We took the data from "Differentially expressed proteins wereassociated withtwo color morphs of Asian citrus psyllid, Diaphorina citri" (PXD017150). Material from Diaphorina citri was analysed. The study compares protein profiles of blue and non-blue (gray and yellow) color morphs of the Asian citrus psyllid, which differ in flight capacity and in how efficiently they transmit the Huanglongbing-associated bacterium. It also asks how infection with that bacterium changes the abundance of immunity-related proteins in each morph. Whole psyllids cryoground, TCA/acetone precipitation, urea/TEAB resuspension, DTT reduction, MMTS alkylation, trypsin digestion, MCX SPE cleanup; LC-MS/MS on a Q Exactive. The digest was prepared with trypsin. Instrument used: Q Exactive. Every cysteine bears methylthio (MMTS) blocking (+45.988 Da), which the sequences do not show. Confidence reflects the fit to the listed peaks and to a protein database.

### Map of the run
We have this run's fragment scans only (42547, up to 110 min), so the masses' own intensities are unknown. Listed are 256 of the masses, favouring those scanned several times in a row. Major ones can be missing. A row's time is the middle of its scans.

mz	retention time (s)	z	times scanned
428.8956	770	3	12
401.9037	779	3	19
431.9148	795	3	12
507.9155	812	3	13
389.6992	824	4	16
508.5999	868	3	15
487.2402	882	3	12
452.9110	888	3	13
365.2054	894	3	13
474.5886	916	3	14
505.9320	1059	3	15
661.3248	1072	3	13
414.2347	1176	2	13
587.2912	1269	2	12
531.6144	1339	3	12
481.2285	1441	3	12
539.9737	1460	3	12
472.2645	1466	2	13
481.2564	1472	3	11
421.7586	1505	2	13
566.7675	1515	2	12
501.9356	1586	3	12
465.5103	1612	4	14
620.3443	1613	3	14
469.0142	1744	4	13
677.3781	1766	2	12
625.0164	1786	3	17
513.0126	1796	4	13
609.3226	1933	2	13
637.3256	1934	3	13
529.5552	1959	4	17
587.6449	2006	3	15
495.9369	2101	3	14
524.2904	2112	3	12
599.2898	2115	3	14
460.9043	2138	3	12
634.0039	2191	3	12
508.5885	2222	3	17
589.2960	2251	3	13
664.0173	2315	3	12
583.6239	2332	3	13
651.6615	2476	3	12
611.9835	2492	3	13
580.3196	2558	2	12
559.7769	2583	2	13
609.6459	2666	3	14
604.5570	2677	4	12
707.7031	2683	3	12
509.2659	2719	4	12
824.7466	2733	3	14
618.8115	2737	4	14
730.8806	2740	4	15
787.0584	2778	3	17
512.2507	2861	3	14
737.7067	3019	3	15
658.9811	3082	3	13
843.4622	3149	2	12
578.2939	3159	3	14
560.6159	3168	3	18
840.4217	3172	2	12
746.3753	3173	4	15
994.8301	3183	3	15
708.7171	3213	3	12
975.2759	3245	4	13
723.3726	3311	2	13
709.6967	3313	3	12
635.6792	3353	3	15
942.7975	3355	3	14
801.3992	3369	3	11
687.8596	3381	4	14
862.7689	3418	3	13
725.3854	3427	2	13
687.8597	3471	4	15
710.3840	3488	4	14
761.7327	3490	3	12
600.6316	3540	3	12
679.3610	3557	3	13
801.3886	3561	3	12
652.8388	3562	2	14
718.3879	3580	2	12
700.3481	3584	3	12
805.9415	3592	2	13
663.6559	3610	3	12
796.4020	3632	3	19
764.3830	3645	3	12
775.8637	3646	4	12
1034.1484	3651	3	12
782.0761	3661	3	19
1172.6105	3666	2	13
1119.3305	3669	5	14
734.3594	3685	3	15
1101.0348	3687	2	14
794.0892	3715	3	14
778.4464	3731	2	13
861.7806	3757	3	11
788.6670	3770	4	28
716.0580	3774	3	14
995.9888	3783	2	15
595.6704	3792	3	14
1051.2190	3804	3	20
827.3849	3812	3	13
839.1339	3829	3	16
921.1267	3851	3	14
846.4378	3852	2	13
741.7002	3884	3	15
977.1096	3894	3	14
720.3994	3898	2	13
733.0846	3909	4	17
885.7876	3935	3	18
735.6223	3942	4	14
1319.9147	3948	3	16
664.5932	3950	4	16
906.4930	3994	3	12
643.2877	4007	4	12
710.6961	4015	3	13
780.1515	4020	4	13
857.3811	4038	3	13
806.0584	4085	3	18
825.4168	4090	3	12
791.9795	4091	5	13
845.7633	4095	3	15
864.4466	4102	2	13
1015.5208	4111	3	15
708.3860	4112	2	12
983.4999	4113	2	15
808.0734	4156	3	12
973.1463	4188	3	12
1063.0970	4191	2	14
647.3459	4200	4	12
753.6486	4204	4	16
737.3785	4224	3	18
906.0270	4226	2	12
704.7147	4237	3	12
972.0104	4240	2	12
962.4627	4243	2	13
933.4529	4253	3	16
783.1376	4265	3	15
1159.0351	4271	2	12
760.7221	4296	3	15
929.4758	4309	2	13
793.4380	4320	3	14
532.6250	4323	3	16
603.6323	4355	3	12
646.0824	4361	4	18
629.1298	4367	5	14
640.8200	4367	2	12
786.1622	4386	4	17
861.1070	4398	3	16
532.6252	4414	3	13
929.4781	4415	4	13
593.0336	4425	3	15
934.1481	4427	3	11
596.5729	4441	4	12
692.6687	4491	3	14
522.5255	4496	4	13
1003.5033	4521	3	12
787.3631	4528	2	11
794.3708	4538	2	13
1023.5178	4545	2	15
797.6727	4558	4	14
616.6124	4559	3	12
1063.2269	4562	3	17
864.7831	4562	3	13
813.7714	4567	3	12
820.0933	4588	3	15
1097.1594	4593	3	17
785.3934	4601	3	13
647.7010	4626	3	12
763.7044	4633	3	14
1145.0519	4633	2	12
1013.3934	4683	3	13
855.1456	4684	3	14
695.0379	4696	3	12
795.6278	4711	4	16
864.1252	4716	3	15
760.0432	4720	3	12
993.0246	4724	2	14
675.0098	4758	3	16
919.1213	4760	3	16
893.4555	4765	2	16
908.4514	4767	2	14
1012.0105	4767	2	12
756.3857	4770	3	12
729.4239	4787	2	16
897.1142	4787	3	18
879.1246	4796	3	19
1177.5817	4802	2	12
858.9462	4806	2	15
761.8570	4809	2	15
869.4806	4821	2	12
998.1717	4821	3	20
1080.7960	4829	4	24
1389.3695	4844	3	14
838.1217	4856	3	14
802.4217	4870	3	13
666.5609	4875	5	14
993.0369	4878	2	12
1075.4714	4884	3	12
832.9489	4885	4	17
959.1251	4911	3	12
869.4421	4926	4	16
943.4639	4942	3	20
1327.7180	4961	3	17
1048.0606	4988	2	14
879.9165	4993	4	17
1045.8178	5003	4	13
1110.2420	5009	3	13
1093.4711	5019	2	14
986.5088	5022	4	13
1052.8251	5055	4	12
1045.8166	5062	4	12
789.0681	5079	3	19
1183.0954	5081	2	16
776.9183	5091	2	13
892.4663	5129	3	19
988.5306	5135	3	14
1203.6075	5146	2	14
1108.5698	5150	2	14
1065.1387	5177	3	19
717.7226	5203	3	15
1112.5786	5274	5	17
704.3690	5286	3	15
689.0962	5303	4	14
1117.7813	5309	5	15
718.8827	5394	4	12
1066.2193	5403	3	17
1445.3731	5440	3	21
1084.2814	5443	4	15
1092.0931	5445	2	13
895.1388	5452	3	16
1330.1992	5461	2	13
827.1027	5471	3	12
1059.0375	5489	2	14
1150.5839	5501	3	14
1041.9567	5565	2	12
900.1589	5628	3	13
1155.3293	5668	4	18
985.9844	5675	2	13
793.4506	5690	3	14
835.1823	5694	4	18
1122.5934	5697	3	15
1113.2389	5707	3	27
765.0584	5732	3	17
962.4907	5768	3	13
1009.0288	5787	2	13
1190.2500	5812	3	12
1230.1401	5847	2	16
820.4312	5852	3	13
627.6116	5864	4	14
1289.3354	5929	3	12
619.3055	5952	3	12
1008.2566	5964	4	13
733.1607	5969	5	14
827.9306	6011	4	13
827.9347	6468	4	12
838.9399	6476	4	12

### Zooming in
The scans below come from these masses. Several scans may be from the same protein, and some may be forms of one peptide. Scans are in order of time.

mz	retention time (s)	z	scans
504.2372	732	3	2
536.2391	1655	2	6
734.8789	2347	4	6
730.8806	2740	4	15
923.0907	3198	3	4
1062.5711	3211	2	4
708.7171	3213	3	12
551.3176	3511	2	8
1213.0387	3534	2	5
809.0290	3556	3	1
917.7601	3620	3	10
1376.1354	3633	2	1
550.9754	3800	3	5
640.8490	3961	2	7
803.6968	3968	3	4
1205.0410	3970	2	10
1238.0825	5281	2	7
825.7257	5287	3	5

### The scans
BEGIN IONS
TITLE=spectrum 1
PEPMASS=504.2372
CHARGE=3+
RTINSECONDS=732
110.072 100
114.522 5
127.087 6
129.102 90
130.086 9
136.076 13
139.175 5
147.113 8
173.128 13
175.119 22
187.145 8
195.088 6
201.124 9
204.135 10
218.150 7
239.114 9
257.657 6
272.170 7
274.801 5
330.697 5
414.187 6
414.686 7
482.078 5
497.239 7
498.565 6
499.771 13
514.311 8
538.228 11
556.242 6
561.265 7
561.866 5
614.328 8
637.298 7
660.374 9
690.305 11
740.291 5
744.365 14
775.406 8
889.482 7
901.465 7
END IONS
Matched peaks: no ion series assigned
Call: no peptide assigned

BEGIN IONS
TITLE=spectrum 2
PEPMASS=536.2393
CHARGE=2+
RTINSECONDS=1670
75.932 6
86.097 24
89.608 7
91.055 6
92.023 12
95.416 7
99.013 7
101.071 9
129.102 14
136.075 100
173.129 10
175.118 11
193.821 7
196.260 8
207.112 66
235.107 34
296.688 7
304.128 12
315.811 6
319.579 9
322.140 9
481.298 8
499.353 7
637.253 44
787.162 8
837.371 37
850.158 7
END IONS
Matched peaks:
m/z 86.10: imm. L/I
m/z 101.07: imm. Q
m/z 136.08: imm. Y
m/z 175.12: y1
m/z 207.11: a2
m/z 235.11: b2
m/z 304.13: b3-H2O
m/z 322.14: b3
m/z 637.25: y5
m/z 837.37: y7
Call: YASICQANR
Chance of being right: 99%
Source protein: Fructose-bisphosphate aldolase (LOC103518844, A0A1S3DJC1)

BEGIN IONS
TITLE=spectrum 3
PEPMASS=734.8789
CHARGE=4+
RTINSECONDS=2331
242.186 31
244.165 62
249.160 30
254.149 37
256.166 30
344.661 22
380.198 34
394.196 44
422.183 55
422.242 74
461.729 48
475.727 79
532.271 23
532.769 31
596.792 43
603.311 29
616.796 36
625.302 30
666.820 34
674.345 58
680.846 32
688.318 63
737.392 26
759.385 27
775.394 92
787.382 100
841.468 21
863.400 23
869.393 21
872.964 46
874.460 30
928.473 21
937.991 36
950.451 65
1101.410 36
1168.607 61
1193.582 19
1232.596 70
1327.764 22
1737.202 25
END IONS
Matched peaks:
m/z 242.19: internal-LK
m/z 244.17: y2
m/z 344.66: b6(2+)
m/z 394.20: b7(2+)
m/z 475.73: b8(2+)
m/z 532.27: b9(2+)
m/z 596.79: b10(2+)
m/z 603.31: y6
m/z 616.80: y12(2+)
m/z 625.30: b11(2+)
m/z 666.82: b12-H2O(2+)
m/z 674.35: y7
m/z 680.85: y13(2+)
m/z 688.32: b6
m/z 737.39: y14(2+)
m/z 759.39: a7
m/z 775.39: y8
m/z 787.38: b7
m/z 872.96: y17(2+)
m/z 874.46: y9
m/z 928.47: y18-H2O(2+)
m/z 950.45: b8
m/z 1232.60: y12
Call: ALNDHHVYLEGTLLKPNM(ox)VTAGQSSPK
Chance of being right: 99%
Source protein: Fructose-bisphosphate aldolase (LOC103518844, A0A1S3DJC1)

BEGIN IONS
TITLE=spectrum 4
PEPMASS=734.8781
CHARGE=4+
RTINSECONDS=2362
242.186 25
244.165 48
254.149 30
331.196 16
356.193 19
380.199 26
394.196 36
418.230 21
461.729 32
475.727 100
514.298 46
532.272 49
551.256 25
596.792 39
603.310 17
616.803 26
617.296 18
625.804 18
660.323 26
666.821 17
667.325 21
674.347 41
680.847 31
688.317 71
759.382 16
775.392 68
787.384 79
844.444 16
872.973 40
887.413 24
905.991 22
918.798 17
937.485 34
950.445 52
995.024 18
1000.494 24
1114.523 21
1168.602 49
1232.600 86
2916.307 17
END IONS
The same precursor as scan 3. Shared peaks include scan 3's y2, y6, y7, y8, y12, y12(2+), y13(2+) and y17(2+).
Matched peaks:
m/z 242.19: internal-LK
m/z 244.17: y2
m/z 331.20: y3
m/z 394.20: b7(2+)
m/z 418.23: y4
m/z 475.73: b8(2+)
m/z 532.27: b9(2+)
m/z 551.26: b5
m/z 596.79: b10(2+)
m/z 603.31: y6
m/z 616.80: y12(2+)
m/z 660.32: a6
m/z 666.82: b12-H2O(2+)
m/z 667.33: b12-H2O(2+)+i
m/z 674.35: y7
m/z 680.85: y13(2+)
m/z 688.32: b6
m/z 775.39: y8
m/z 787.38: b7
m/z 844.44: y16(2+)
m/z 872.97: y17(2+)
m/z 937.49: y18(2+)
m/z 950.45: b8
m/z 1168.60: y12-CH4SO
m/z 1232.60: y12
Call: ALNDHHVYLEGTLLKPNM(ox)VTAGQSSPK
Chance of being right: 99%
Source protein: Fructose-bisphosphate aldolase (LOC103518844, A0A1S3DJC1)

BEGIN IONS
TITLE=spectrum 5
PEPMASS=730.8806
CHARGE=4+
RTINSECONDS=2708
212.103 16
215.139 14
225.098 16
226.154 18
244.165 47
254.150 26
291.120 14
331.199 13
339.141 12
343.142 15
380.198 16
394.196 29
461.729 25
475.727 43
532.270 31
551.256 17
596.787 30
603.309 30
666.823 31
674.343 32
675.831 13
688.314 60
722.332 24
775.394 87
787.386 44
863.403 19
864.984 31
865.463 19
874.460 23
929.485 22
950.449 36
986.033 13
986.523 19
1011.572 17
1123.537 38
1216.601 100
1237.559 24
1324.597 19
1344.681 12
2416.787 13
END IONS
Against scan 4, this peptide measures about 15.99 Da lighter. Shared peaks include that scan's b8(2+), b9(2+), b10(2+), y2, y3, y6, y7 and y8. Moved by the same mass, divided by the ion's charge: scan 4's y12 to 1216.60, y18(2+) to 929.49.
Matched peaks:
m/z 212.10: internal-PN
m/z 215.14: internal-TL
m/z 226.15: y2-H2O
m/z 244.17: y2
m/z 331.20: y3
m/z 343.14: internal-PNM
m/z 394.20: b7(2+)
m/z 475.73: b8(2+)
m/z 532.27: b9(2+)
m/z 551.26: b5
m/z 596.79: b10(2+)
m/z 603.31: y6
m/z 666.82: b12-H2O(2+)
m/z 674.34: y7
m/z 675.83: b12(2+)
m/z 688.31: b6
m/z 775.39: y8
m/z 787.39: b7
m/z 874.46: y9
m/z 929.49: y18(2+)
m/z 950.45: b8
m/z 986.03: y19(2+)
m/z 1216.60: y12
m/z 1344.68: y13
Call: ALNDHHVYLEGTLLKPNMVTAGQSSPK
Chance of being right: 99%
Source protein: Fructose-bisphosphate aldolase (LOC103518844, A0A1S3DJC1)

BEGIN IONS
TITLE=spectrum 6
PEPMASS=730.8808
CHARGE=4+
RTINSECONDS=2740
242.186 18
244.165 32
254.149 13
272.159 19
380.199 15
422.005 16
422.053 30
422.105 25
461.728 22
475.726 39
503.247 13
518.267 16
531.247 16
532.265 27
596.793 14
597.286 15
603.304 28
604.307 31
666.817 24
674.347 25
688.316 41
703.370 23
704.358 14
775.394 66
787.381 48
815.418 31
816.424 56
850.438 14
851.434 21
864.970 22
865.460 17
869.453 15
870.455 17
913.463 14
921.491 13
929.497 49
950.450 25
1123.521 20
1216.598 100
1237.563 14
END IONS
The same precursor as scan 5. Shared peaks include that scan's b9(2+), b10(2+), y2, y6, y7, y8, y12 and y18(2+).
Matched peaks:
m/z 242.19: internal-LK
m/z 244.17: y2
m/z 254.15: internal-GTL-H2O
m/z 272.16: internal-GTL
m/z 475.73: b8(2+)
m/z 532.27: b9(2+)
m/z 596.79: b10(2+)
m/z 603.30: y6
m/z 666.82: b12-H2O(2+)
m/z 674.35: y7
m/z 688.32: b6
m/z 775.39: y8
m/z 787.38: b7
m/z 864.97: y17(2+)
m/z 929.50: y18(2+)
m/z 950.45: b8
m/z 1216.60: y12
Call: ALNDHHVYLEGTLLKPNMVTAGQSSPK
Chance of being right: 90%
Source protein: Fructose-bisphosphate aldolase (LOC103518844, A0A1S3DJC1)

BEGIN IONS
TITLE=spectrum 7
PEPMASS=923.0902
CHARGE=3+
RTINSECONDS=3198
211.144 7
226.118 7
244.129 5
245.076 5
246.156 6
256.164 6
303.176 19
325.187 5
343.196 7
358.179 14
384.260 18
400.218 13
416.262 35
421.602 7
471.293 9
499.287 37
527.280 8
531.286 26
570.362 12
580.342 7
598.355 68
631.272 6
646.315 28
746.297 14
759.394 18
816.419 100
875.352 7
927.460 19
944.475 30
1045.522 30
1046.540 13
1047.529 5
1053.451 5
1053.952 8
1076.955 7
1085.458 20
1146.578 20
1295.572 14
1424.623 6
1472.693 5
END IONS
Matched peaks:
m/z 211.14: internal-PL
m/z 244.13: internal-DK
m/z 245.08: internal-ED
m/z 246.16: y2
m/z 256.16: internal-GVV
m/z 303.18: y3
m/z 325.19: b3-H2O
m/z 343.20: b3
m/z 358.18: internal-PLM(ox)
m/z 384.26: internal-KGVV
m/z 400.22: b4
m/z 416.26: y4
m/z 471.29: a5
m/z 499.29: b5
m/z 531.29: y5
m/z 570.36: a6
m/z 580.34: b6-H2O
m/z 598.36: b6
m/z 631.27: internal-PLM(ox)GSE
m/z 646.32: y6
m/z 759.39: y7
m/z 816.42: y8
m/z 927.46: y9-NH3
m/z 944.48: y9
m/z 1045.52: y10
m/z 1053.45: y20-CH4SO(2+)
m/z 1053.95: y20-CH4SO(2+)+i
m/z 1076.96: y20-NH3(2+)
m/z 1085.46: y20(2+)
m/z 1146.58: y11
m/z 1295.57: y12
m/z 1424.62: y13
m/z 1472.69: b14
Call: VDKGVVPLM(ox)GSEDECTTQGLDDLGAR
Chance of being right: 99%
Source protein: Fructose-bisphosphate aldolase (LOC103518844, A0A1S3DJC1)

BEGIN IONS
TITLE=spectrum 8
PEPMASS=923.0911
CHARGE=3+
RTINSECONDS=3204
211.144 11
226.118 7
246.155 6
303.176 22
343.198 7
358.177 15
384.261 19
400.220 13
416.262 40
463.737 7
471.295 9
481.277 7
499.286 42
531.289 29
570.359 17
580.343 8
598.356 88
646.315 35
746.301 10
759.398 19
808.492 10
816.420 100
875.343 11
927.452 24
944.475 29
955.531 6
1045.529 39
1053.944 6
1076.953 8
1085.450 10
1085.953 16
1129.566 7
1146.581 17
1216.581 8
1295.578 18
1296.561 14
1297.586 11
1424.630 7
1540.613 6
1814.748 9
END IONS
Same precursor as scan 7 and at about the same time. Shared peaks include scan 7's y7, y8, y9, y10, y11, y12, y13 and y20(2+).
Matched peaks:
m/z 211.14: internal-PL
m/z 246.16: y2
m/z 303.18: y3
m/z 343.20: b3
m/z 358.18: internal-PLM(ox)
m/z 384.26: internal-KGVV
m/z 400.22: b4
m/z 416.26: y4
m/z 463.74: y9-H2O(2+)
m/z 471.30: a5
m/z 481.28: b5-H2O
m/z 499.29: b5
m/z 531.29: y5
m/z 570.36: a6
m/z 580.34: b6-H2O
m/z 598.36: b6
m/z 646.32: y6
m/z 759.40: y7
m/z 808.49: b8
m/z 816.42: y8
m/z 927.45: y9-NH3
m/z 944.48: y9
m/z 955.53: b9
m/z 1045.53: y10
m/z 1076.95: y20-NH3(2+)
m/z 1085.45: y20(2+)
m/z 1085.95: y20(2+)+i
m/z 1146.58: y11
m/z 1295.58: y12
m/z 1424.63: y13
Call: VDKGVVPLM(ox)GSEDECTTQGLDDLGAR
Chance of being right: 99%
Source protein: Fructose-bisphosphate aldolase (LOC103518844, A0A1S3DJC1)

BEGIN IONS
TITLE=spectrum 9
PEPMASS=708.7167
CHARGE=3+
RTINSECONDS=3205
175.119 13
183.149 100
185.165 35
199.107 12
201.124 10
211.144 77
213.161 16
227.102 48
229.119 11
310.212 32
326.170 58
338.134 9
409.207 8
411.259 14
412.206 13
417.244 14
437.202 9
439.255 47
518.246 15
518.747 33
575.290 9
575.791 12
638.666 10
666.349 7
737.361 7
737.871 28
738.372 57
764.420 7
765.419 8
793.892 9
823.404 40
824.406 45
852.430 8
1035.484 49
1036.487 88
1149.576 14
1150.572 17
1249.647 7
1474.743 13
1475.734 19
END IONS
Matched peaks:
m/z 175.12: y1
m/z 185.17: a2
m/z 213.16: b2
m/z 310.21: b3
m/z 326.17: internal-VEP
m/z 412.21: y7(2+)
m/z 417.24: y3
m/z 439.26: internal-PIVE
m/z 518.25: y9(2+)
m/z 823.40: y7
m/z 1035.48: y9
Call: IVPIVEPEVLPDGPHDLER
Chance of being right: 90%
Source protein: Fructose-bisphosphate aldolase (LOC103518844, A0A1S3DJC1)

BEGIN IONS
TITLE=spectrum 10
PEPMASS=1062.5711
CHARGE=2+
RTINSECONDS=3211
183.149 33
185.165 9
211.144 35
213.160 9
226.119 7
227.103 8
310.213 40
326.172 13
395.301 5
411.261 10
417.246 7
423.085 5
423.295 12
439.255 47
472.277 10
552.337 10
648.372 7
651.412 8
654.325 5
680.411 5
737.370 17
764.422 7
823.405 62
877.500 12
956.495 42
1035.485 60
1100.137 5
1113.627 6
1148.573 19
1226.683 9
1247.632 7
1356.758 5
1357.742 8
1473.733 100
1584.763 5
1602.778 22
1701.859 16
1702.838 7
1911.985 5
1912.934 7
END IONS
Same neutral mass as scan 9, in a different charge state and at about the same time. Recurring here: scan 9's b2, b3, y3, y7 and y9.
Matched peaks:
m/z 183.15: internal-PI-CO
m/z 185.17: a2
m/z 211.14: internal-PI
m/z 213.16: b2
m/z 227.10: internal-EP
m/z 310.21: b3
m/z 326.17: internal-VEP
m/z 395.30: a4
m/z 417.25: y3
m/z 423.30: b4
m/z 439.26: internal-PIVE
m/z 651.41: b6
m/z 737.37: y13(2+)
m/z 823.41: y7
m/z 877.50: b8
m/z 956.50: y17(2+)
m/z 1035.49: y9
m/z 1148.57: y10
m/z 1247.63: y11
m/z 1473.73: y13
m/z 1584.76: y14-H2O
m/z 1602.78: y14
m/z 1701.86: y15
m/z 1911.99: y17
Call: IVPIVEPEVLPDGPHDLER
Chance of being right: 99%
Source protein: Fructose-bisphosphate aldolase (LOC103518844, A0A1S3DJC1)

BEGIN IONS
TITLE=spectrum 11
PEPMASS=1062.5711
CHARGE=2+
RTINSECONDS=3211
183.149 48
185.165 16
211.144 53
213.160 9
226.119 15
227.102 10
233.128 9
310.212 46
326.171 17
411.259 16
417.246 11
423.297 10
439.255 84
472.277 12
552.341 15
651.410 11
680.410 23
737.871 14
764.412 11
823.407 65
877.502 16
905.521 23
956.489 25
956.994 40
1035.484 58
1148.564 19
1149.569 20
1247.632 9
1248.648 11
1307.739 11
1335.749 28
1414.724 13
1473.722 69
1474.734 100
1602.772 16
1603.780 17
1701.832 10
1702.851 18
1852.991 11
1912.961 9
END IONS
The same precursor as scan 10 and at about the same time. The peaks in common include scan 10's y7, y9, y10, y11, y13, y14, y15 and y17(2+).
Matched peaks:
m/z 185.17: a2
m/z 213.16: b2
m/z 310.21: b3
m/z 326.17: internal-VEP
m/z 417.25: y3
m/z 423.30: b4
m/z 439.26: internal-PIVE
m/z 651.41: b6
m/z 823.41: y7
m/z 877.50: b8
m/z 956.49: y17(2+)
m/z 956.99: y17(2+)+i
m/z 1035.48: y9
m/z 1148.56: y10
m/z 1149.57: y10+i
m/z 1247.63: y11
m/z 1473.72: y13
m/z 1474.73: y13+i
m/z 1602.77: y14
m/z 1603.78: y14+i
m/z 1701.83: y15
Call: IVPIVEPEVLPDGPHDLER
Chance of being right: 99%
Source protein: Fructose-bisphosphate aldolase (LOC103518844, A0A1S3DJC1)

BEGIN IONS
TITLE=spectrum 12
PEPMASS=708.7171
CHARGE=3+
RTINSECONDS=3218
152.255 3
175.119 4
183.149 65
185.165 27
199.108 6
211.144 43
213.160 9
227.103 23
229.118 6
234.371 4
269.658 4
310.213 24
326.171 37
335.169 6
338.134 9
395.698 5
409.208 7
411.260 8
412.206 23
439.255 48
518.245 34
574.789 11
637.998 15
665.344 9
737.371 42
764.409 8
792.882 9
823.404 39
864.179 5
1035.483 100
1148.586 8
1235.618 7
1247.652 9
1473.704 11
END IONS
The same precursor as scan 9 and at about the same time. The peaks in common include that scan's b2, b3, y1, y7, y7(2+), y9 and y9(2+).
Matched peaks:
m/z 175.12: y1
m/z 183.15: internal-PI-CO
m/z 185.17: a2
m/z 199.11: internal-EP-CO
m/z 211.14: internal-PI
m/z 213.16: b2
m/z 227.10: internal-EP
m/z 229.12: internal-VE
m/z 310.21: b3
m/z 326.17: internal-VEP
m/z 335.17: y5(2+)
m/z 412.21: y7(2+)
m/z 439.26: internal-PIVE
m/z 518.25: y9(2+)
m/z 574.79: y10(2+)
m/z 638.00: y17(3+)
m/z 737.37: y13(2+)
m/z 792.88: y14-H2O(2+)
m/z 823.40: y7
m/z 1035.48: y9
Call: IVPIVEPEVLPDGPHDLER
Chance of being right: 99%
Source protein: Fructose-bisphosphate aldolase (LOC103518844, A0A1S3DJC1)

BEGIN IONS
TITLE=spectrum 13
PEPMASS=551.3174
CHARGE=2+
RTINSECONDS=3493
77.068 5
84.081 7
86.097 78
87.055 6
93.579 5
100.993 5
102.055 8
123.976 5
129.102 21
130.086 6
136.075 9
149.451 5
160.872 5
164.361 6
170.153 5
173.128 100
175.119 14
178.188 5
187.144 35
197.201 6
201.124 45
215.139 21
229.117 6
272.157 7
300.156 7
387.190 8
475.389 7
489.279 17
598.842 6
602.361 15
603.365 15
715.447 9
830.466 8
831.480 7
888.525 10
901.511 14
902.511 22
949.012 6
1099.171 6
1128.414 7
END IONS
Matched peaks:
m/z 86.10: imm. L/I
m/z 87.06: imm. N
m/z 173.13: a2
m/z 175.12: y1
m/z 187.14: internal-LT-CO
m/z 201.12: b2
m/z 215.14: internal-LT
m/z 229.12: internal-DL
m/z 272.16: b3
m/z 300.16: internal-LAD
m/z 387.19: b4
m/z 489.28: y4
m/z 602.36: y5
m/z 715.45: y6
m/z 830.47: y7
m/z 901.51: y8
Call: SLADLLTNVR
Chance of being right: 99%
Source protein: Ferritin (LOC103521554, A0A1S3DML7)

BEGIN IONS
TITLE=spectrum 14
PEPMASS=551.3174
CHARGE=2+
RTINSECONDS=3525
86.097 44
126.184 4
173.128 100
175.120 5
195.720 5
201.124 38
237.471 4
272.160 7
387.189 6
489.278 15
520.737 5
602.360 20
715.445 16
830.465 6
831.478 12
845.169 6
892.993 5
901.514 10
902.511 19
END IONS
The same precursor as scan 13. Shared peaks include scan 13's b3, b4, y1, y4, y5, y6, y7 and y8.
Matched peaks:
m/z 86.10: imm. L/I
m/z 173.13: a2
m/z 175.12: y1
m/z 201.12: b2
m/z 272.16: b3
m/z 387.19: b4
m/z 489.28: y4
m/z 602.36: y5
m/z 715.45: y6
m/z 830.47: y7
m/z 901.51: y8
Call: SLADLLTNVR
Chance of being right: 99%
Source protein: Ferritin (LOC103521554, A0A1S3DML7)

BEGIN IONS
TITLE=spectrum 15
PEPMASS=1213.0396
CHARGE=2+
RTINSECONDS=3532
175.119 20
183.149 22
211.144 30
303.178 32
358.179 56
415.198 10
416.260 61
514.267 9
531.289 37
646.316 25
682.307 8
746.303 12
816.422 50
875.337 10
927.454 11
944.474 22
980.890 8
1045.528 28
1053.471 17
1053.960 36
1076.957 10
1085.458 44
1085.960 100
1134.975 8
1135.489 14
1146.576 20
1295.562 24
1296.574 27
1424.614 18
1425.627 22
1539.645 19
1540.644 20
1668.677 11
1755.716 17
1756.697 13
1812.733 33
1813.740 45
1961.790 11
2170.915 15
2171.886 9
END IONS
Against scan 7, this peptide measures about 342.18 Da lighter. The peaks in common include scan 7's y6, y8, y9, y10, y11, y12, y13 and y20(2+).
Matched peaks:
m/z 175.12: y1
m/z 183.15: internal-PL-CO
m/z 211.14: internal-PL
m/z 303.18: y3
m/z 358.18: internal-PLM(ox)
m/z 415.20: internal-PLM(ox)G
m/z 416.26: y4
m/z 514.27: y5-NH3
m/z 531.29: y5
m/z 646.32: y6
m/z 816.42: y8
m/z 927.45: y9-NH3
m/z 944.47: y9
m/z 1045.53: y10
m/z 1085.46: y20(2+)
m/z 1085.96: y20(2+)+i
m/z 1146.58: y11
m/z 1295.56: y12
m/z 1296.57: y12+i
m/z 1424.61: y13
m/z 1425.63: y13+i
m/z 1539.65: y14
m/z 1540.64: y14+i
m/z 1668.68: y15
m/z 1755.72: y16
m/z 1812.73: y17
m/z 1813.74: y17+i
Call: GVVPLM(ox)GSEDECTTQGLDDLGAR
Chance of being right: 99%
Source protein: Fructose-bisphosphate aldolase (LOC103518844, A0A1S3DJC1)

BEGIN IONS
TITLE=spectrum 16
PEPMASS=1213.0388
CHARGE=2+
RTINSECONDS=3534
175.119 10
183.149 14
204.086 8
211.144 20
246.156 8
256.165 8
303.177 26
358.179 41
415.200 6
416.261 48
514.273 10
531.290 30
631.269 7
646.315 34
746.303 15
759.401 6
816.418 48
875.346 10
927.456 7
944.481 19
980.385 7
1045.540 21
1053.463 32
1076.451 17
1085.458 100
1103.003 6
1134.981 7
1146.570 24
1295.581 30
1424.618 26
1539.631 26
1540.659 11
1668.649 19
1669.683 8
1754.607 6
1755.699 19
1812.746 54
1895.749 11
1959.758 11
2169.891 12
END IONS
The same precursor as scan 15 and at about the same time. The peaks in common include that scan's y10, y11, y12, y13, y14, y16, y17 and y20(2+).
Matched peaks:
m/z 175.12: y1
m/z 183.15: internal-PL-CO
m/z 211.14: internal-PL
m/z 246.16: y2
m/z 256.17: b3
m/z 303.18: y3
m/z 358.18: internal-PLM(ox)
m/z 415.20: internal-PLM(ox)G
m/z 416.26: y4
m/z 531.29: y5
m/z 646.32: y6
m/z 759.40: y7
m/z 816.42: y8
m/z 927.46: y9-NH3
m/z 944.48: y9
m/z 980.39: y18(2+)
m/z 1045.54: y10
m/z 1053.46: y20-CH4SO(2+)
m/z 1076.45: y20-H2O(2+)
m/z 1085.46: y20(2+)
m/z 1134.98: y21(2+)
m/z 1146.57: y11
m/z 1295.58: y12
m/z 1424.62: y13
m/z 1539.63: y14
m/z 1755.70: y16
m/z 1812.75: y17
m/z 1959.76: y18
m/z 2169.89: y20
Call: GVVPLM(ox)GSEDECTTQGLDDLGAR
Chance of being right: 99%
Source protein: Fructose-bisphosphate aldolase (LOC103518844, A0A1S3DJC1)

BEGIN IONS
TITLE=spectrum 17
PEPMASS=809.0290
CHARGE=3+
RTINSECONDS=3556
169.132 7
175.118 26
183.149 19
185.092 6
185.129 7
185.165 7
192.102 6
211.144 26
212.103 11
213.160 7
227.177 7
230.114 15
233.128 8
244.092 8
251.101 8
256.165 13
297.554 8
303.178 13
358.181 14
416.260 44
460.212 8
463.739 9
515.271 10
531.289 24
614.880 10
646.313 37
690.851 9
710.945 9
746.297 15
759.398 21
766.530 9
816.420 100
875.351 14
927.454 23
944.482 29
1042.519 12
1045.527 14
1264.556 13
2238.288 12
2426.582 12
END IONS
The same neutral mass as scan 15, at another charge and at about the same time. The peaks in common include scan 15's y1, y3, y4, y5, y6, y8, y9 and y10.
Matched peaks:
m/z 175.12: y1
m/z 183.15: internal-PL-CO
m/z 211.14: internal-PL
m/z 212.10: internal-TQ-H2O
m/z 230.11: internal-TQ
m/z 256.17: b3
m/z 303.18: y3
m/z 358.18: internal-PLM(ox)
m/z 416.26: y4
m/z 463.74: y9-H2O(2+)
m/z 531.29: y5
m/z 646.31: y6
m/z 759.40: y7
m/z 816.42: y8
m/z 927.45: y9-NH3
m/z 944.48: y9
m/z 1045.53: y10
Call: GVVPLM(ox)GSEDECTTQGLDDLGAR
Chance of being right: 90%
Source protein: Fructose-bisphosphate aldolase (LOC103518844, A0A1S3DJC1)

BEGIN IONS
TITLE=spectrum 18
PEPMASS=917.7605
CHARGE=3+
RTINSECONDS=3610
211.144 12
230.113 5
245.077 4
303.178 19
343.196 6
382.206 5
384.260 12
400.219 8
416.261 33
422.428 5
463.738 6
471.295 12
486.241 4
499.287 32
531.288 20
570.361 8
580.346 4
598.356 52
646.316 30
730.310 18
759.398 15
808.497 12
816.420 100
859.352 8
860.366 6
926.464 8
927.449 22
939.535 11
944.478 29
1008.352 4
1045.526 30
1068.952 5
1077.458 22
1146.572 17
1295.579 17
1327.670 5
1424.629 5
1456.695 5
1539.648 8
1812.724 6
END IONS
Compared with scan 7, the neutral mass is about 15.99 Da lighter. Recurring here: that scan's y6, y7, y8, y9, y10, y11, y12 and y13. Shifted by that mass, divided by the ion's charge: that scan's b14 to 1456.70, y20(2+) to 1077.46.
Matched peaks:
m/z 211.14: internal-PL
m/z 230.11: internal-TQ
m/z 245.08: internal-ED
m/z 303.18: y3
m/z 343.20: b3
m/z 382.21: b4-H2O
m/z 384.26: internal-KGVV
m/z 400.22: b4
m/z 416.26: y4
m/z 463.74: y9-H2O(2+)
m/z 471.30: a5
m/z 486.24: internal-PLMGS
m/z 499.29: b5
m/z 531.29: y5
m/z 570.36: a6
m/z 580.35: b6-H2O
m/z 598.36: b6
m/z 646.32: y6
m/z 759.40: y7
m/z 808.50: b8
m/z 816.42: y8
m/z 926.46: y9-H2O
m/z 927.45: y9-NH3
m/z 939.54: b9
m/z 944.48: y9
m/z 1045.53: y10
m/z 1068.95: y20-NH3(2+)
m/z 1077.46: y20(2+)
m/z 1146.57: y11
m/z 1295.58: y12
m/z 1327.67: b13
m/z 1424.63: y13
m/z 1456.70: b14
m/z 1539.65: y14
m/z 1812.72: y17
Call: VDKGVVPLMGSEDECTTQGLDDLGAR
Chance of being right: 99%
Source protein: Fructose-bisphosphate aldolase (LOC103518844, A0A1S3DJC1)

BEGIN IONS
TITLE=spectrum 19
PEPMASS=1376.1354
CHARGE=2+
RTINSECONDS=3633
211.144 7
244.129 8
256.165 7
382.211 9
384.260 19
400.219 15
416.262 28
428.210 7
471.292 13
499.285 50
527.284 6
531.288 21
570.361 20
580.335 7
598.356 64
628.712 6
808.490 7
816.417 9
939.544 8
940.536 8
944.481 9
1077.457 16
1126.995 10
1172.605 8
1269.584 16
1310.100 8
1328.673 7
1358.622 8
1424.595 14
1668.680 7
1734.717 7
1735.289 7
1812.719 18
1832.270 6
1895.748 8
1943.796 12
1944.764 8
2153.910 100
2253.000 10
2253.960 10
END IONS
Same neutral mass as scan 18, in a different charge state and at about the same time. Shared peaks include that scan's b8, b9, y4, y5, y8, y9, y17 and y20(2+).
Matched peaks:
m/z 211.14: internal-PL
m/z 244.13: internal-DK
m/z 256.17: internal-GVV
m/z 382.21: b4-H2O
m/z 384.26: internal-KGVV
m/z 400.22: b4
m/z 416.26: y4
m/z 471.29: a5
m/z 499.29: b5
m/z 531.29: y5
m/z 570.36: a6
m/z 580.34: b6-H2O
m/z 598.36: b6
m/z 808.49: b8
m/z 816.42: y8
m/z 939.54: b9
m/z 944.48: y9
m/z 1077.46: y20(2+)
m/z 1127.00: y21(2+)
m/z 1424.60: y13
m/z 1668.68: y15
m/z 1812.72: y17
m/z 1943.80: y18
m/z 2153.91: y20
m/z 2253.00: y21
Call: VDKGVVPLMGSEDECTTQGLDDLGAR
Chance of being right: 90%
Source protein: Fructose-bisphosphate aldolase (LOC103518844, A0A1S3DJC1)

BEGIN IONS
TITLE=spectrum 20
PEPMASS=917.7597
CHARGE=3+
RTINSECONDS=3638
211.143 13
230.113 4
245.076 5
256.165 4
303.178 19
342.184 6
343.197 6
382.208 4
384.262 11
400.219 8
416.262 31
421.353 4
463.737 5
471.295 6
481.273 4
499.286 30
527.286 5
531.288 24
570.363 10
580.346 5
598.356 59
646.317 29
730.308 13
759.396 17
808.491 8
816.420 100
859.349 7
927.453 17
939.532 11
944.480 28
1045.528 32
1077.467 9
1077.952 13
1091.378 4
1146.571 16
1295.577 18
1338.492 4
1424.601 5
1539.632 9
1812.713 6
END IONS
Same neutral mass as scan 19, at another charge and at about the same time. Shared peaks include scan 19's b8, b9, y4, y5, y8, y9, y13 and y20(2+).
Matched peaks:
m/z 211.14: internal-PL
m/z 230.11: internal-TQ
m/z 245.08: internal-ED
m/z 256.17: internal-GVV
m/z 303.18: y3
m/z 342.18: internal-PLM
m/z 343.20: b3
m/z 382.21: b4-H2O
m/z 384.26: internal-KGVV
m/z 400.22: b4
m/z 416.26: y4
m/z 463.74: y9-H2O(2+)
m/z 471.30: a5
m/z 481.27: b5-H2O
m/z 499.29: b5
m/z 531.29: y5
m/z 570.36: a6
m/z 580.35: b6-H2O
m/z 598.36: b6
m/z 646.32: y6
m/z 759.40: y7
m/z 808.49: b8
m/z 816.42: y8
m/z 927.45: y9-NH3
m/z 939.53: b9
m/z 944.48: y9
m/z 1045.53: y10
m/z 1077.47: y20(2+)
m/z 1146.57: y11
m/z 1295.58: y12
m/z 1424.60: y13
m/z 1539.63: y14
Call: VDKGVVPLMGSEDECTTQGLDDLGAR
Chance of being right: 99%
Source protein: Fructose-bisphosphate aldolase (LOC103518844, A0A1S3DJC1)

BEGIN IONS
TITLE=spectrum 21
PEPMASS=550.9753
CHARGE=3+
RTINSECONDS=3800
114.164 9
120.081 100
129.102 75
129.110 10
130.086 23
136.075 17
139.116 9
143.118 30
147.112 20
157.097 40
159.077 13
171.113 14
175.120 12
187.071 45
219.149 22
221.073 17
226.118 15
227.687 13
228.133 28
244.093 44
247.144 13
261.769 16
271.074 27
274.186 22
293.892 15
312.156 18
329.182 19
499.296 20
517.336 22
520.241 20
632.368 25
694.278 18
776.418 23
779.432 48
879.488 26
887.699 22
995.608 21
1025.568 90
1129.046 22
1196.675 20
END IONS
Matched peaks:
m/z 120.08: imm. F
m/z 129.10: a2
m/z 130.09: y1-NH3
m/z 143.12: internal-GL-CO
m/z 147.11: y1
m/z 157.10: b2
m/z 159.08: internal-GE-CO
m/z 171.11: internal-GL
m/z 187.07: internal-GE
m/z 219.15: internal-FV-CO
m/z 228.13: internal-GLG
m/z 244.09: internal-GEG
m/z 247.14: internal-FV
m/z 517.34: y4
m/z 520.24: internal-FDKE
m/z 632.37: y5
m/z 776.42: y14(2+)
m/z 779.43: y6
m/z 1025.57: y8
Call: VGEGLGIFVFDKELK
Chance of being right: 99%
Source protein: Ferritin (LOC103521554, A0A1S3DML7)

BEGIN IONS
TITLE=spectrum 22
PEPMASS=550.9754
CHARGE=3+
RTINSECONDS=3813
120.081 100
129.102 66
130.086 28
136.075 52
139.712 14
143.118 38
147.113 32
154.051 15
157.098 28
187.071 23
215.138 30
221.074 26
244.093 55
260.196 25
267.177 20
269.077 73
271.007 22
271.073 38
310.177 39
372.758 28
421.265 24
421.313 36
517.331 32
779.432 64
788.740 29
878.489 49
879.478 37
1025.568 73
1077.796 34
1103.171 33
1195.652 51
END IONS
The same precursor as scan 21 and at about the same time. Shared peaks include scan 21's b2, y1, y4, y6 and y8.
Matched peaks:
m/z 120.08: imm. F
m/z 129.10: a2
m/z 130.09: y1-NH3
m/z 147.11: y1
m/z 157.10: b2
m/z 187.07: internal-GE
m/z 244.09: internal-GEG
m/z 260.20: y2
m/z 517.33: y4
m/z 779.43: y6
m/z 878.49: y7
m/z 1025.57: y8
m/z 1195.65: y10
Call: VGEGLGIFVFDKELK
Chance of being right: 99%
Source protein: Ferritin (LOC103521554, A0A1S3DML7)

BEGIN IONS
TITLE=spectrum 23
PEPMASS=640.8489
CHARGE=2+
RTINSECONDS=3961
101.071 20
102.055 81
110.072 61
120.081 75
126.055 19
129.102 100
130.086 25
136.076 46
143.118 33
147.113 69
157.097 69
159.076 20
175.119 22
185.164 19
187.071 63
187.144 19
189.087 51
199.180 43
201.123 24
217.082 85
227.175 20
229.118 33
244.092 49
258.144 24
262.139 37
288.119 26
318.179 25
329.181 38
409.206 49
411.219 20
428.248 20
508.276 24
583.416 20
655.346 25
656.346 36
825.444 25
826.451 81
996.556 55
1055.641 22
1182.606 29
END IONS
Against scan 21, this peptide measures about 370.22 Da lighter. The peaks in common include that scan's b2 and y1. Moved by the same mass: that scan's y5 to 262.14 (y2 here), y6 to 409.21 (y3 here), y8 to 655.35 (y5 here).
Matched peaks:
m/z 102.06: imm. E
m/z 120.08: imm. F
m/z 129.10: a2
m/z 130.09: y1-NH3
m/z 147.11: y1
m/z 157.10: b2
m/z 244.09: internal-GEG
m/z 258.14: a3
m/z 262.14: y2
m/z 318.18: internal-GIF
m/z 409.21: y3
m/z 508.28: y4
m/z 655.35: y5
m/z 825.44: y7
Call: VGEGLGIFVFDK
Chance of being right: 99%
Source protein: Ferritin (LOC103521554, A0A1S3DML7)

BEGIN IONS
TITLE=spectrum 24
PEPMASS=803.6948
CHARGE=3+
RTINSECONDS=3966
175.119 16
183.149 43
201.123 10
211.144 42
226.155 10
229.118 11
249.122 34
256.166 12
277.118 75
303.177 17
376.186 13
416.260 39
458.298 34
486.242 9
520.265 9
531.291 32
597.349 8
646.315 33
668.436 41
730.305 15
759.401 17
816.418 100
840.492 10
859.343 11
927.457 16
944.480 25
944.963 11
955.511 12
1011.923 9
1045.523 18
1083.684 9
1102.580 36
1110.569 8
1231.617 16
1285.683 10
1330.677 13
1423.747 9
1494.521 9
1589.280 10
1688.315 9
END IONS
Against scan 16, the neutral mass is about 16.00 Da lighter. The peaks in common include scan 16's y3, y4, y5, y6, y7, y8, y9 and y10.
Matched peaks:
m/z 175.12: y1
m/z 256.17: b3
m/z 303.18: y3
m/z 416.26: y4
m/z 486.24: internal-PLMGS
m/z 531.29: y5
m/z 597.35: b6
m/z 646.32: y6
m/z 759.40: y7
m/z 816.42: y8
m/z 927.46: y9-NH3
m/z 944.48: y9
m/z 1045.52: y10
Call: GVVPLMGSEDECTTQGLDDLGAR
Chance of being right: 99%
Source protein: Fructose-bisphosphate aldolase (LOC103518844, A0A1S3DJC1)
Likely also present: FEVEFDGDPLPTIK [z=2] - b2 277.12, b3 376.19, y4 458.30, y6 668.44, y9 955.51, y10 1102.58, y11 1231.62

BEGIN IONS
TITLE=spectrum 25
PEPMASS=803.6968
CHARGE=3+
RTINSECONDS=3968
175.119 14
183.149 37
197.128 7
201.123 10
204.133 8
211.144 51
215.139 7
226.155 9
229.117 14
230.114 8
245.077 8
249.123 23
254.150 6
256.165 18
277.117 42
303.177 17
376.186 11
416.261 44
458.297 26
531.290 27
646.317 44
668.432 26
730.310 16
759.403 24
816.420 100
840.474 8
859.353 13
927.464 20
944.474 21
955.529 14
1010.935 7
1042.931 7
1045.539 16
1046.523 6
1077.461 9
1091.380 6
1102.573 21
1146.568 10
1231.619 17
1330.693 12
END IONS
Same precursor as scan 24 and at about the same time. Shared peaks include scan 24's y3, y4, y5, y6, y7, y8, y9 and y10.
Matched peaks:
m/z 175.12: y1
m/z 183.15: internal-PL-CO
m/z 197.13: internal-VP
m/z 201.12: internal-LD-CO
m/z 211.14: internal-PL
m/z 229.12: internal-LD
m/z 230.11: internal-TQ
m/z 245.08: internal-ED
m/z 256.17: b3
m/z 303.18: y3
m/z 416.26: y4
m/z 531.29: y5
m/z 646.32: y6
m/z 759.40: y7
m/z 816.42: y8
m/z 927.46: y9-NH3
m/z 944.47: y9
m/z 1045.54: y10
m/z 1077.46: y20(2+)
m/z 1146.57: y11
Call: GVVPLMGSEDECTTQGLDDLGAR
Chance of being right: 99%
Source protein: Fructose-bisphosphate aldolase (LOC103518844, A0A1S3DJC1)
Likely also present: FEVEFDGDPLPTIK [z=2] - b2 277.12, b3 376.19, y4 458.30, y6 668.43, y10 1102.57, y11 1231.62, y12 1330.69

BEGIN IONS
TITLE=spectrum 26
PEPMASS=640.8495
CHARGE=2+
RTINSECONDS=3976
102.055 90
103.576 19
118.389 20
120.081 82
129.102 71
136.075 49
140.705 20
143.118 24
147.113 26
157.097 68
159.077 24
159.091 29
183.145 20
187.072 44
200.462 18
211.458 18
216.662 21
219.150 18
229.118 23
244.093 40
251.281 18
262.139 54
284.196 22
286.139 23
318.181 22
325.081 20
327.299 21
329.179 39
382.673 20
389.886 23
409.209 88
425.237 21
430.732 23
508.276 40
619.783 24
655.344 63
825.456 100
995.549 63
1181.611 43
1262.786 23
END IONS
Same precursor as scan 23 and at about the same time. Shared peaks include scan 23's b2, y1, y2, y3, y4, y5 and y7.
Matched peaks:
m/z 102.06: imm. E
m/z 120.08: imm. F
m/z 129.10: a2
m/z 147.11: y1
m/z 157.10: b2
m/z 159.08: internal-GE-CO
m/z 187.07: internal-GE
m/z 244.09: internal-GEG
m/z 262.14: y2
m/z 284.20: internal-LGI
m/z 286.14: b3
m/z 318.18: internal-GIF
m/z 409.21: y3
m/z 508.28: y4
m/z 655.34: y5
m/z 825.46: y7
m/z 995.55: y9
m/z 1181.61: y11
Call: VGEGLGIFVFDK
Chance of being right: 99%
Source protein: Ferritin (LOC103521554, A0A1S3DML7)

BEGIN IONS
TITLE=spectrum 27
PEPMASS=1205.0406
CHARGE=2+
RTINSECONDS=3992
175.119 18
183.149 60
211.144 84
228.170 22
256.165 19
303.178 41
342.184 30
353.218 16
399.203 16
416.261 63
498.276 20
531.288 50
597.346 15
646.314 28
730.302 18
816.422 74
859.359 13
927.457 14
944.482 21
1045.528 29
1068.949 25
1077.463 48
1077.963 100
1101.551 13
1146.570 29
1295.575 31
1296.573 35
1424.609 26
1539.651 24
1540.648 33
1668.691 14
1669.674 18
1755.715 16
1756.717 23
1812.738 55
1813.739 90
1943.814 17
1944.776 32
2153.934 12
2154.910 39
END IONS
Same neutral mass as scan 25, at another charge and at about the same time. Recurring here: scan 25's y4, y5, y6, y8, y9, y10, y11 and y20(2+).
Matched peaks:
m/z 175.12: y1
m/z 183.15: internal-PL-CO
m/z 211.14: internal-PL
m/z 228.17: a3
m/z 256.17: b3
m/z 303.18: y3
m/z 342.18: internal-PLM
m/z 353.22: b4
m/z 399.20: internal-PLMG
m/z 416.26: y4
m/z 531.29: y5
m/z 597.35: b6
m/z 646.31: y6
m/z 816.42: y8
m/z 927.46: y9-NH3
m/z 944.48: y9
m/z 1045.53: y10
m/z 1068.95: y20-NH3(2+)
m/z 1077.46: y20(2+)
m/z 1077.96: y20(2+)+i
m/z 1146.57: y11
m/z 1295.58: y12
m/z 1296.57: y12+i
m/z 1424.61: y13
m/z 1539.65: y14
m/z 1540.65: y14+i
m/z 1668.69: y15
m/z 1755.72: y16
m/z 1756.72: y16+i
m/z 1812.74: y17
m/z 1813.74: y17+i
m/z 2153.93: y20
Call: GVVPLMGSEDECTTQGLDDLGAR
Chance of being right: 99%
Source protein: Fructose-bisphosphate aldolase (LOC103518844, A0A1S3DJC1)

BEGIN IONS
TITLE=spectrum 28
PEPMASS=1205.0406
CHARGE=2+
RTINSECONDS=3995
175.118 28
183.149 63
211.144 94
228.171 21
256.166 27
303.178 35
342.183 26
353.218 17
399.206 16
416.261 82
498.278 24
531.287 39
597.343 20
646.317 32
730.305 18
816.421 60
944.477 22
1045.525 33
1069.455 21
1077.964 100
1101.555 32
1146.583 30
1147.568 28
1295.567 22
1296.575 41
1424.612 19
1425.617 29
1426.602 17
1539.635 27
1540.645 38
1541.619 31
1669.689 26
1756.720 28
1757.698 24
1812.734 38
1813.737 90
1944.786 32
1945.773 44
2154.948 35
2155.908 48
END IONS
The same precursor as scan 27 and at about the same time. Recurring here: scan 27's y8, y9, y10, y11, y12, y13, y14 and y17.
Matched peaks:
m/z 175.12: y1
m/z 228.17: a3
m/z 256.17: b3
m/z 303.18: y3
m/z 342.18: internal-PLM
m/z 353.22: b4
m/z 399.21: internal-PLMG
m/z 416.26: y4
m/z 531.29: y5
m/z 597.34: b6
m/z 646.32: y6
m/z 816.42: y8
m/z 944.48: y9
m/z 1045.53: y10
m/z 1146.58: y11
m/z 1295.57: y12
m/z 1424.61: y13
m/z 1425.62: y13+i
m/z 1539.64: y14
m/z 1540.65: y14+i
m/z 1812.73: y17
Call: GVVPLMGSEDECTTQGLDDLGAR
Chance of being right: 99%
Source protein: Fructose-bisphosphate aldolase (LOC103518844, A0A1S3DJC1)

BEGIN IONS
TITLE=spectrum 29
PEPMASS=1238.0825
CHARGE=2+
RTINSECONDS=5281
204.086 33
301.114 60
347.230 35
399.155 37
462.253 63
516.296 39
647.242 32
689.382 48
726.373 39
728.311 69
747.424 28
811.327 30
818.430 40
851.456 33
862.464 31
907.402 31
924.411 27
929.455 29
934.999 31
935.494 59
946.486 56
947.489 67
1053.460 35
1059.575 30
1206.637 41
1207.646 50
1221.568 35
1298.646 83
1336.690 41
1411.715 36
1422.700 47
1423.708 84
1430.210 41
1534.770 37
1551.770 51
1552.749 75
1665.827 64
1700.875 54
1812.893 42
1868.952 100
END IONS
Matched peaks:
m/z 301.11: b3
m/z 347.23: y3
m/z 462.25: y4
m/z 647.24: b6-NH3
m/z 689.38: y6
m/z 811.33: b7
m/z 818.43: y7
m/z 924.41: b8
m/z 929.46: y8-NH3
m/z 946.49: y8
m/z 1053.46: b9
m/z 1059.58: y9
m/z 1206.64: y10
m/z 1207.65: y10+i
m/z 1422.70: y12
m/z 1551.77: y13
Call: DANFTDFLESEFLQEQVDSIK
Chance of being right: 99%
Source protein: Ferritin (LOC103521554, A0A1S3DML7)

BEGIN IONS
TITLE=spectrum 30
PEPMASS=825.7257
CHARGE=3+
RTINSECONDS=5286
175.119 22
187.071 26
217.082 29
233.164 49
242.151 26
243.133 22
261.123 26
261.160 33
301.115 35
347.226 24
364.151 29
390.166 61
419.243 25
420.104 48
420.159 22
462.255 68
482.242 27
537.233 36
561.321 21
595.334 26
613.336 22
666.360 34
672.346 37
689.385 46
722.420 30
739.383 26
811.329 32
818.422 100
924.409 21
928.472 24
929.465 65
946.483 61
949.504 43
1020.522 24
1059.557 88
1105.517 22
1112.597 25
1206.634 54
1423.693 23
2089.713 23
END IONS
The same neutral mass as scan 29, in a different charge state and at about the same time. Recurring here: that scan's b8, y3, y4, y6, y7, y8, y9 and y10.
Matched peaks:
m/z 187.07: b2
m/z 217.08: internal-TD
m/z 233.16: internal-FL-CO
m/z 242.15: internal-LQ
m/z 243.13: internal-LE
m/z 261.16: internal-FL
m/z 301.12: b3
m/z 347.23: y3
m/z 364.15: internal-FTD
m/z 462.26: y4
m/z 561.32: y5
m/z 672.35: y6-NH3
m/z 689.39: y6
m/z 811.33: b7
m/z 818.42: y7
m/z 924.41: b8
m/z 928.47: y8-H2O
m/z 929.47: y8-NH3
m/z 946.48: y8
m/z 1059.56: y9
m/z 1206.63: y10
Call: DANFTDFLESEFLQEQVDSIK
Chance of being right: 99%
Source protein: Ferritin (LOC103521554, A0A1S3DML7)

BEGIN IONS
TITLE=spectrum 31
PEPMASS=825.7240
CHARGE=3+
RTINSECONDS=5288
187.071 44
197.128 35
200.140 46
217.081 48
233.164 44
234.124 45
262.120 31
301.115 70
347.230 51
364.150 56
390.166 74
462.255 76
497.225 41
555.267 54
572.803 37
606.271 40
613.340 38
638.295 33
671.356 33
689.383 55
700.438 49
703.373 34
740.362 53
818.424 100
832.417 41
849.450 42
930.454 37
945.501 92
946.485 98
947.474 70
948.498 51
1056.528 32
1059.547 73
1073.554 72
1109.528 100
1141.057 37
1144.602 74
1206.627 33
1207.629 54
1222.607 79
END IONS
The same neutral mass as scan 29, in a different charge state and at about the same time. Recurring here: that scan's b3, y3, y4, y6, y7, y8 and y10.
Matched peaks:
m/z 187.07: b2
m/z 301.12: b3
m/z 347.23: y3
m/z 364.15: internal-FTD
m/z 462.26: y4
m/z 689.38: y6
m/z 818.42: y7
m/z 946.49: y8
m/z 1206.63: y10
Call: DANFTDFLESEFLQEQVDSIK
Chance of being right: 90%
Source protein: Ferritin (LOC103521554, A0A1S3DML7)

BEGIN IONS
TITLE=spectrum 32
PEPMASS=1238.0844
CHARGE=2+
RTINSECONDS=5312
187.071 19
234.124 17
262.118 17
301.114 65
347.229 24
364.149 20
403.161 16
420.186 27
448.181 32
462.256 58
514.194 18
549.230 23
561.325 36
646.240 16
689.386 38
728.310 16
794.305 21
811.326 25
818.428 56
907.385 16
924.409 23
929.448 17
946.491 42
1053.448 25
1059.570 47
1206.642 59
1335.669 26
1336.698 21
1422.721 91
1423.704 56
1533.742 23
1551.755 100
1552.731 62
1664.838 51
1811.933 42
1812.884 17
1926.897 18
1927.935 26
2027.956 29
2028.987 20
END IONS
The same neutral mass as scan 30, in a different charge state and at about the same time. Recurring here: scan 30's y3, y4, y5, y6, y7, y8, y9 and y10.
Matched peaks:
m/z 187.07: b2
m/z 234.12: internal-NF-CO
m/z 262.12: internal-NF
m/z 301.11: b3
m/z 347.23: y3
m/z 364.15: internal-FTD
m/z 420.19: a4
m/z 448.18: b4
m/z 462.26: y4
m/z 549.23: b5
m/z 561.33: y5
m/z 646.24: b6-H2O
m/z 689.39: y6
m/z 794.31: b7-NH3
m/z 811.33: b7
m/z 818.43: y7
m/z 907.39: b8-NH3
m/z 924.41: b8
m/z 929.45: y8-NH3
m/z 946.49: y8
m/z 1053.45: b9
m/z 1059.57: y9
m/z 1206.64: y10
m/z 1335.67: y11
m/z 1422.72: y12
m/z 1533.74: y13-H2O
m/z 1551.76: y13
m/z 1664.84: y14
m/z 1811.93: y15
m/z 2027.96: y17
Call: DANFTDFLESEFLQEQVDSIK
Chance of being right: 99%
Source protein: Ferritin (LOC103521554, A0A1S3DML7)

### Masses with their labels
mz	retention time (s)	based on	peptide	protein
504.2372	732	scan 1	not assigned	-
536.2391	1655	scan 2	YASICQANR	Fructose-bisphosphate aldolase (A0A1S3DJC1)
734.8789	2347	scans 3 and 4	ALNDHHVYLEGTLLKPNM(ox)VTAGQSSPK	Fructose-bisphosphate aldolase (A0A1S3DJC1)
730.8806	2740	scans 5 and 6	ALNDHHVYLEGTLLKPNMVTAGQSSPK	Fructose-bisphosphate aldolase (A0A1S3DJC1)
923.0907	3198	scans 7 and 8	VDKGVVPLM(ox)GSEDECTTQGLDDLGAR	Fructose-bisphosphate aldolase (A0A1S3DJC1)
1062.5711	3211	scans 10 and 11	IVPIVEPEVLPDGPHDLER	Fructose-bisphosphate aldolase (A0A1S3DJC1)
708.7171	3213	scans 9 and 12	IVPIVEPEVLPDGPHDLER	Fructose-bisphosphate aldolase (A0A1S3DJC1)
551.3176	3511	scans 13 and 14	SLADLLTNVR	Ferritin (A0A1S3DML7)
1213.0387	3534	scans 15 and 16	GVVPLM(ox)GSEDECTTQGLDDLGAR	Fructose-bisphosphate aldolase (A0A1S3DJC1)
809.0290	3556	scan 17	GVVPLM(ox)GSEDECTTQGLDDLGAR	Fructose-bisphosphate aldolase (A0A1S3DJC1)
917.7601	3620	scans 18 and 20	VDKGVVPLMGSEDECTTQGLDDLGAR	Fructose-bisphosphate aldolase (A0A1S3DJC1)
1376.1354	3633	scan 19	VDKGVVPLMGSEDECTTQGLDDLGAR	Fructose-bisphosphate aldolase (A0A1S3DJC1)
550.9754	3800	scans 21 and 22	VGEGLGIFVFDKELK	Ferritin (A0A1S3DML7)
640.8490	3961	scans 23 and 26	VGEGLGIFVFDK	Ferritin (A0A1S3DML7)
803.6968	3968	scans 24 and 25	GVVPLMGSEDECTTQGLDDLGAR	Fructose-bisphosphate aldolase (A0A1S3DJC1)
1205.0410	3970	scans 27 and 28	GVVPLMGSEDECTTQGLDDLGAR	Fructose-bisphosphate aldolase (A0A1S3DJC1)
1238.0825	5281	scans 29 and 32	DANFTDFLESEFLQEQVDSIK	Ferritin (A0A1S3DML7)
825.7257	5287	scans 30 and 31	DANFTDFLESEFLQEQVDSIK	Ferritin (A0A1S3DML7)

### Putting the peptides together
- Scans 2, 3, 4, 5, 6, 7, 8, 9, 10, 11, 12, 15, 16, 17, 18, 19, 20, 24, 25, 27 and 28: 5 peptides of Fructose-bisphosphate aldolase (LOC103518844, A0A1S3DJC1). These scans cover residues 80-105, 145-172 and 187-213 of its 243 residues.
- Scans 13, 14, 21, 22, 23, 26, 29, 30, 31 and 32: 4 peptides of Ferritin (LOC103521554, A0A1S3DML7). These scans cover residues 21-51 and 53-67 of its 68 residues.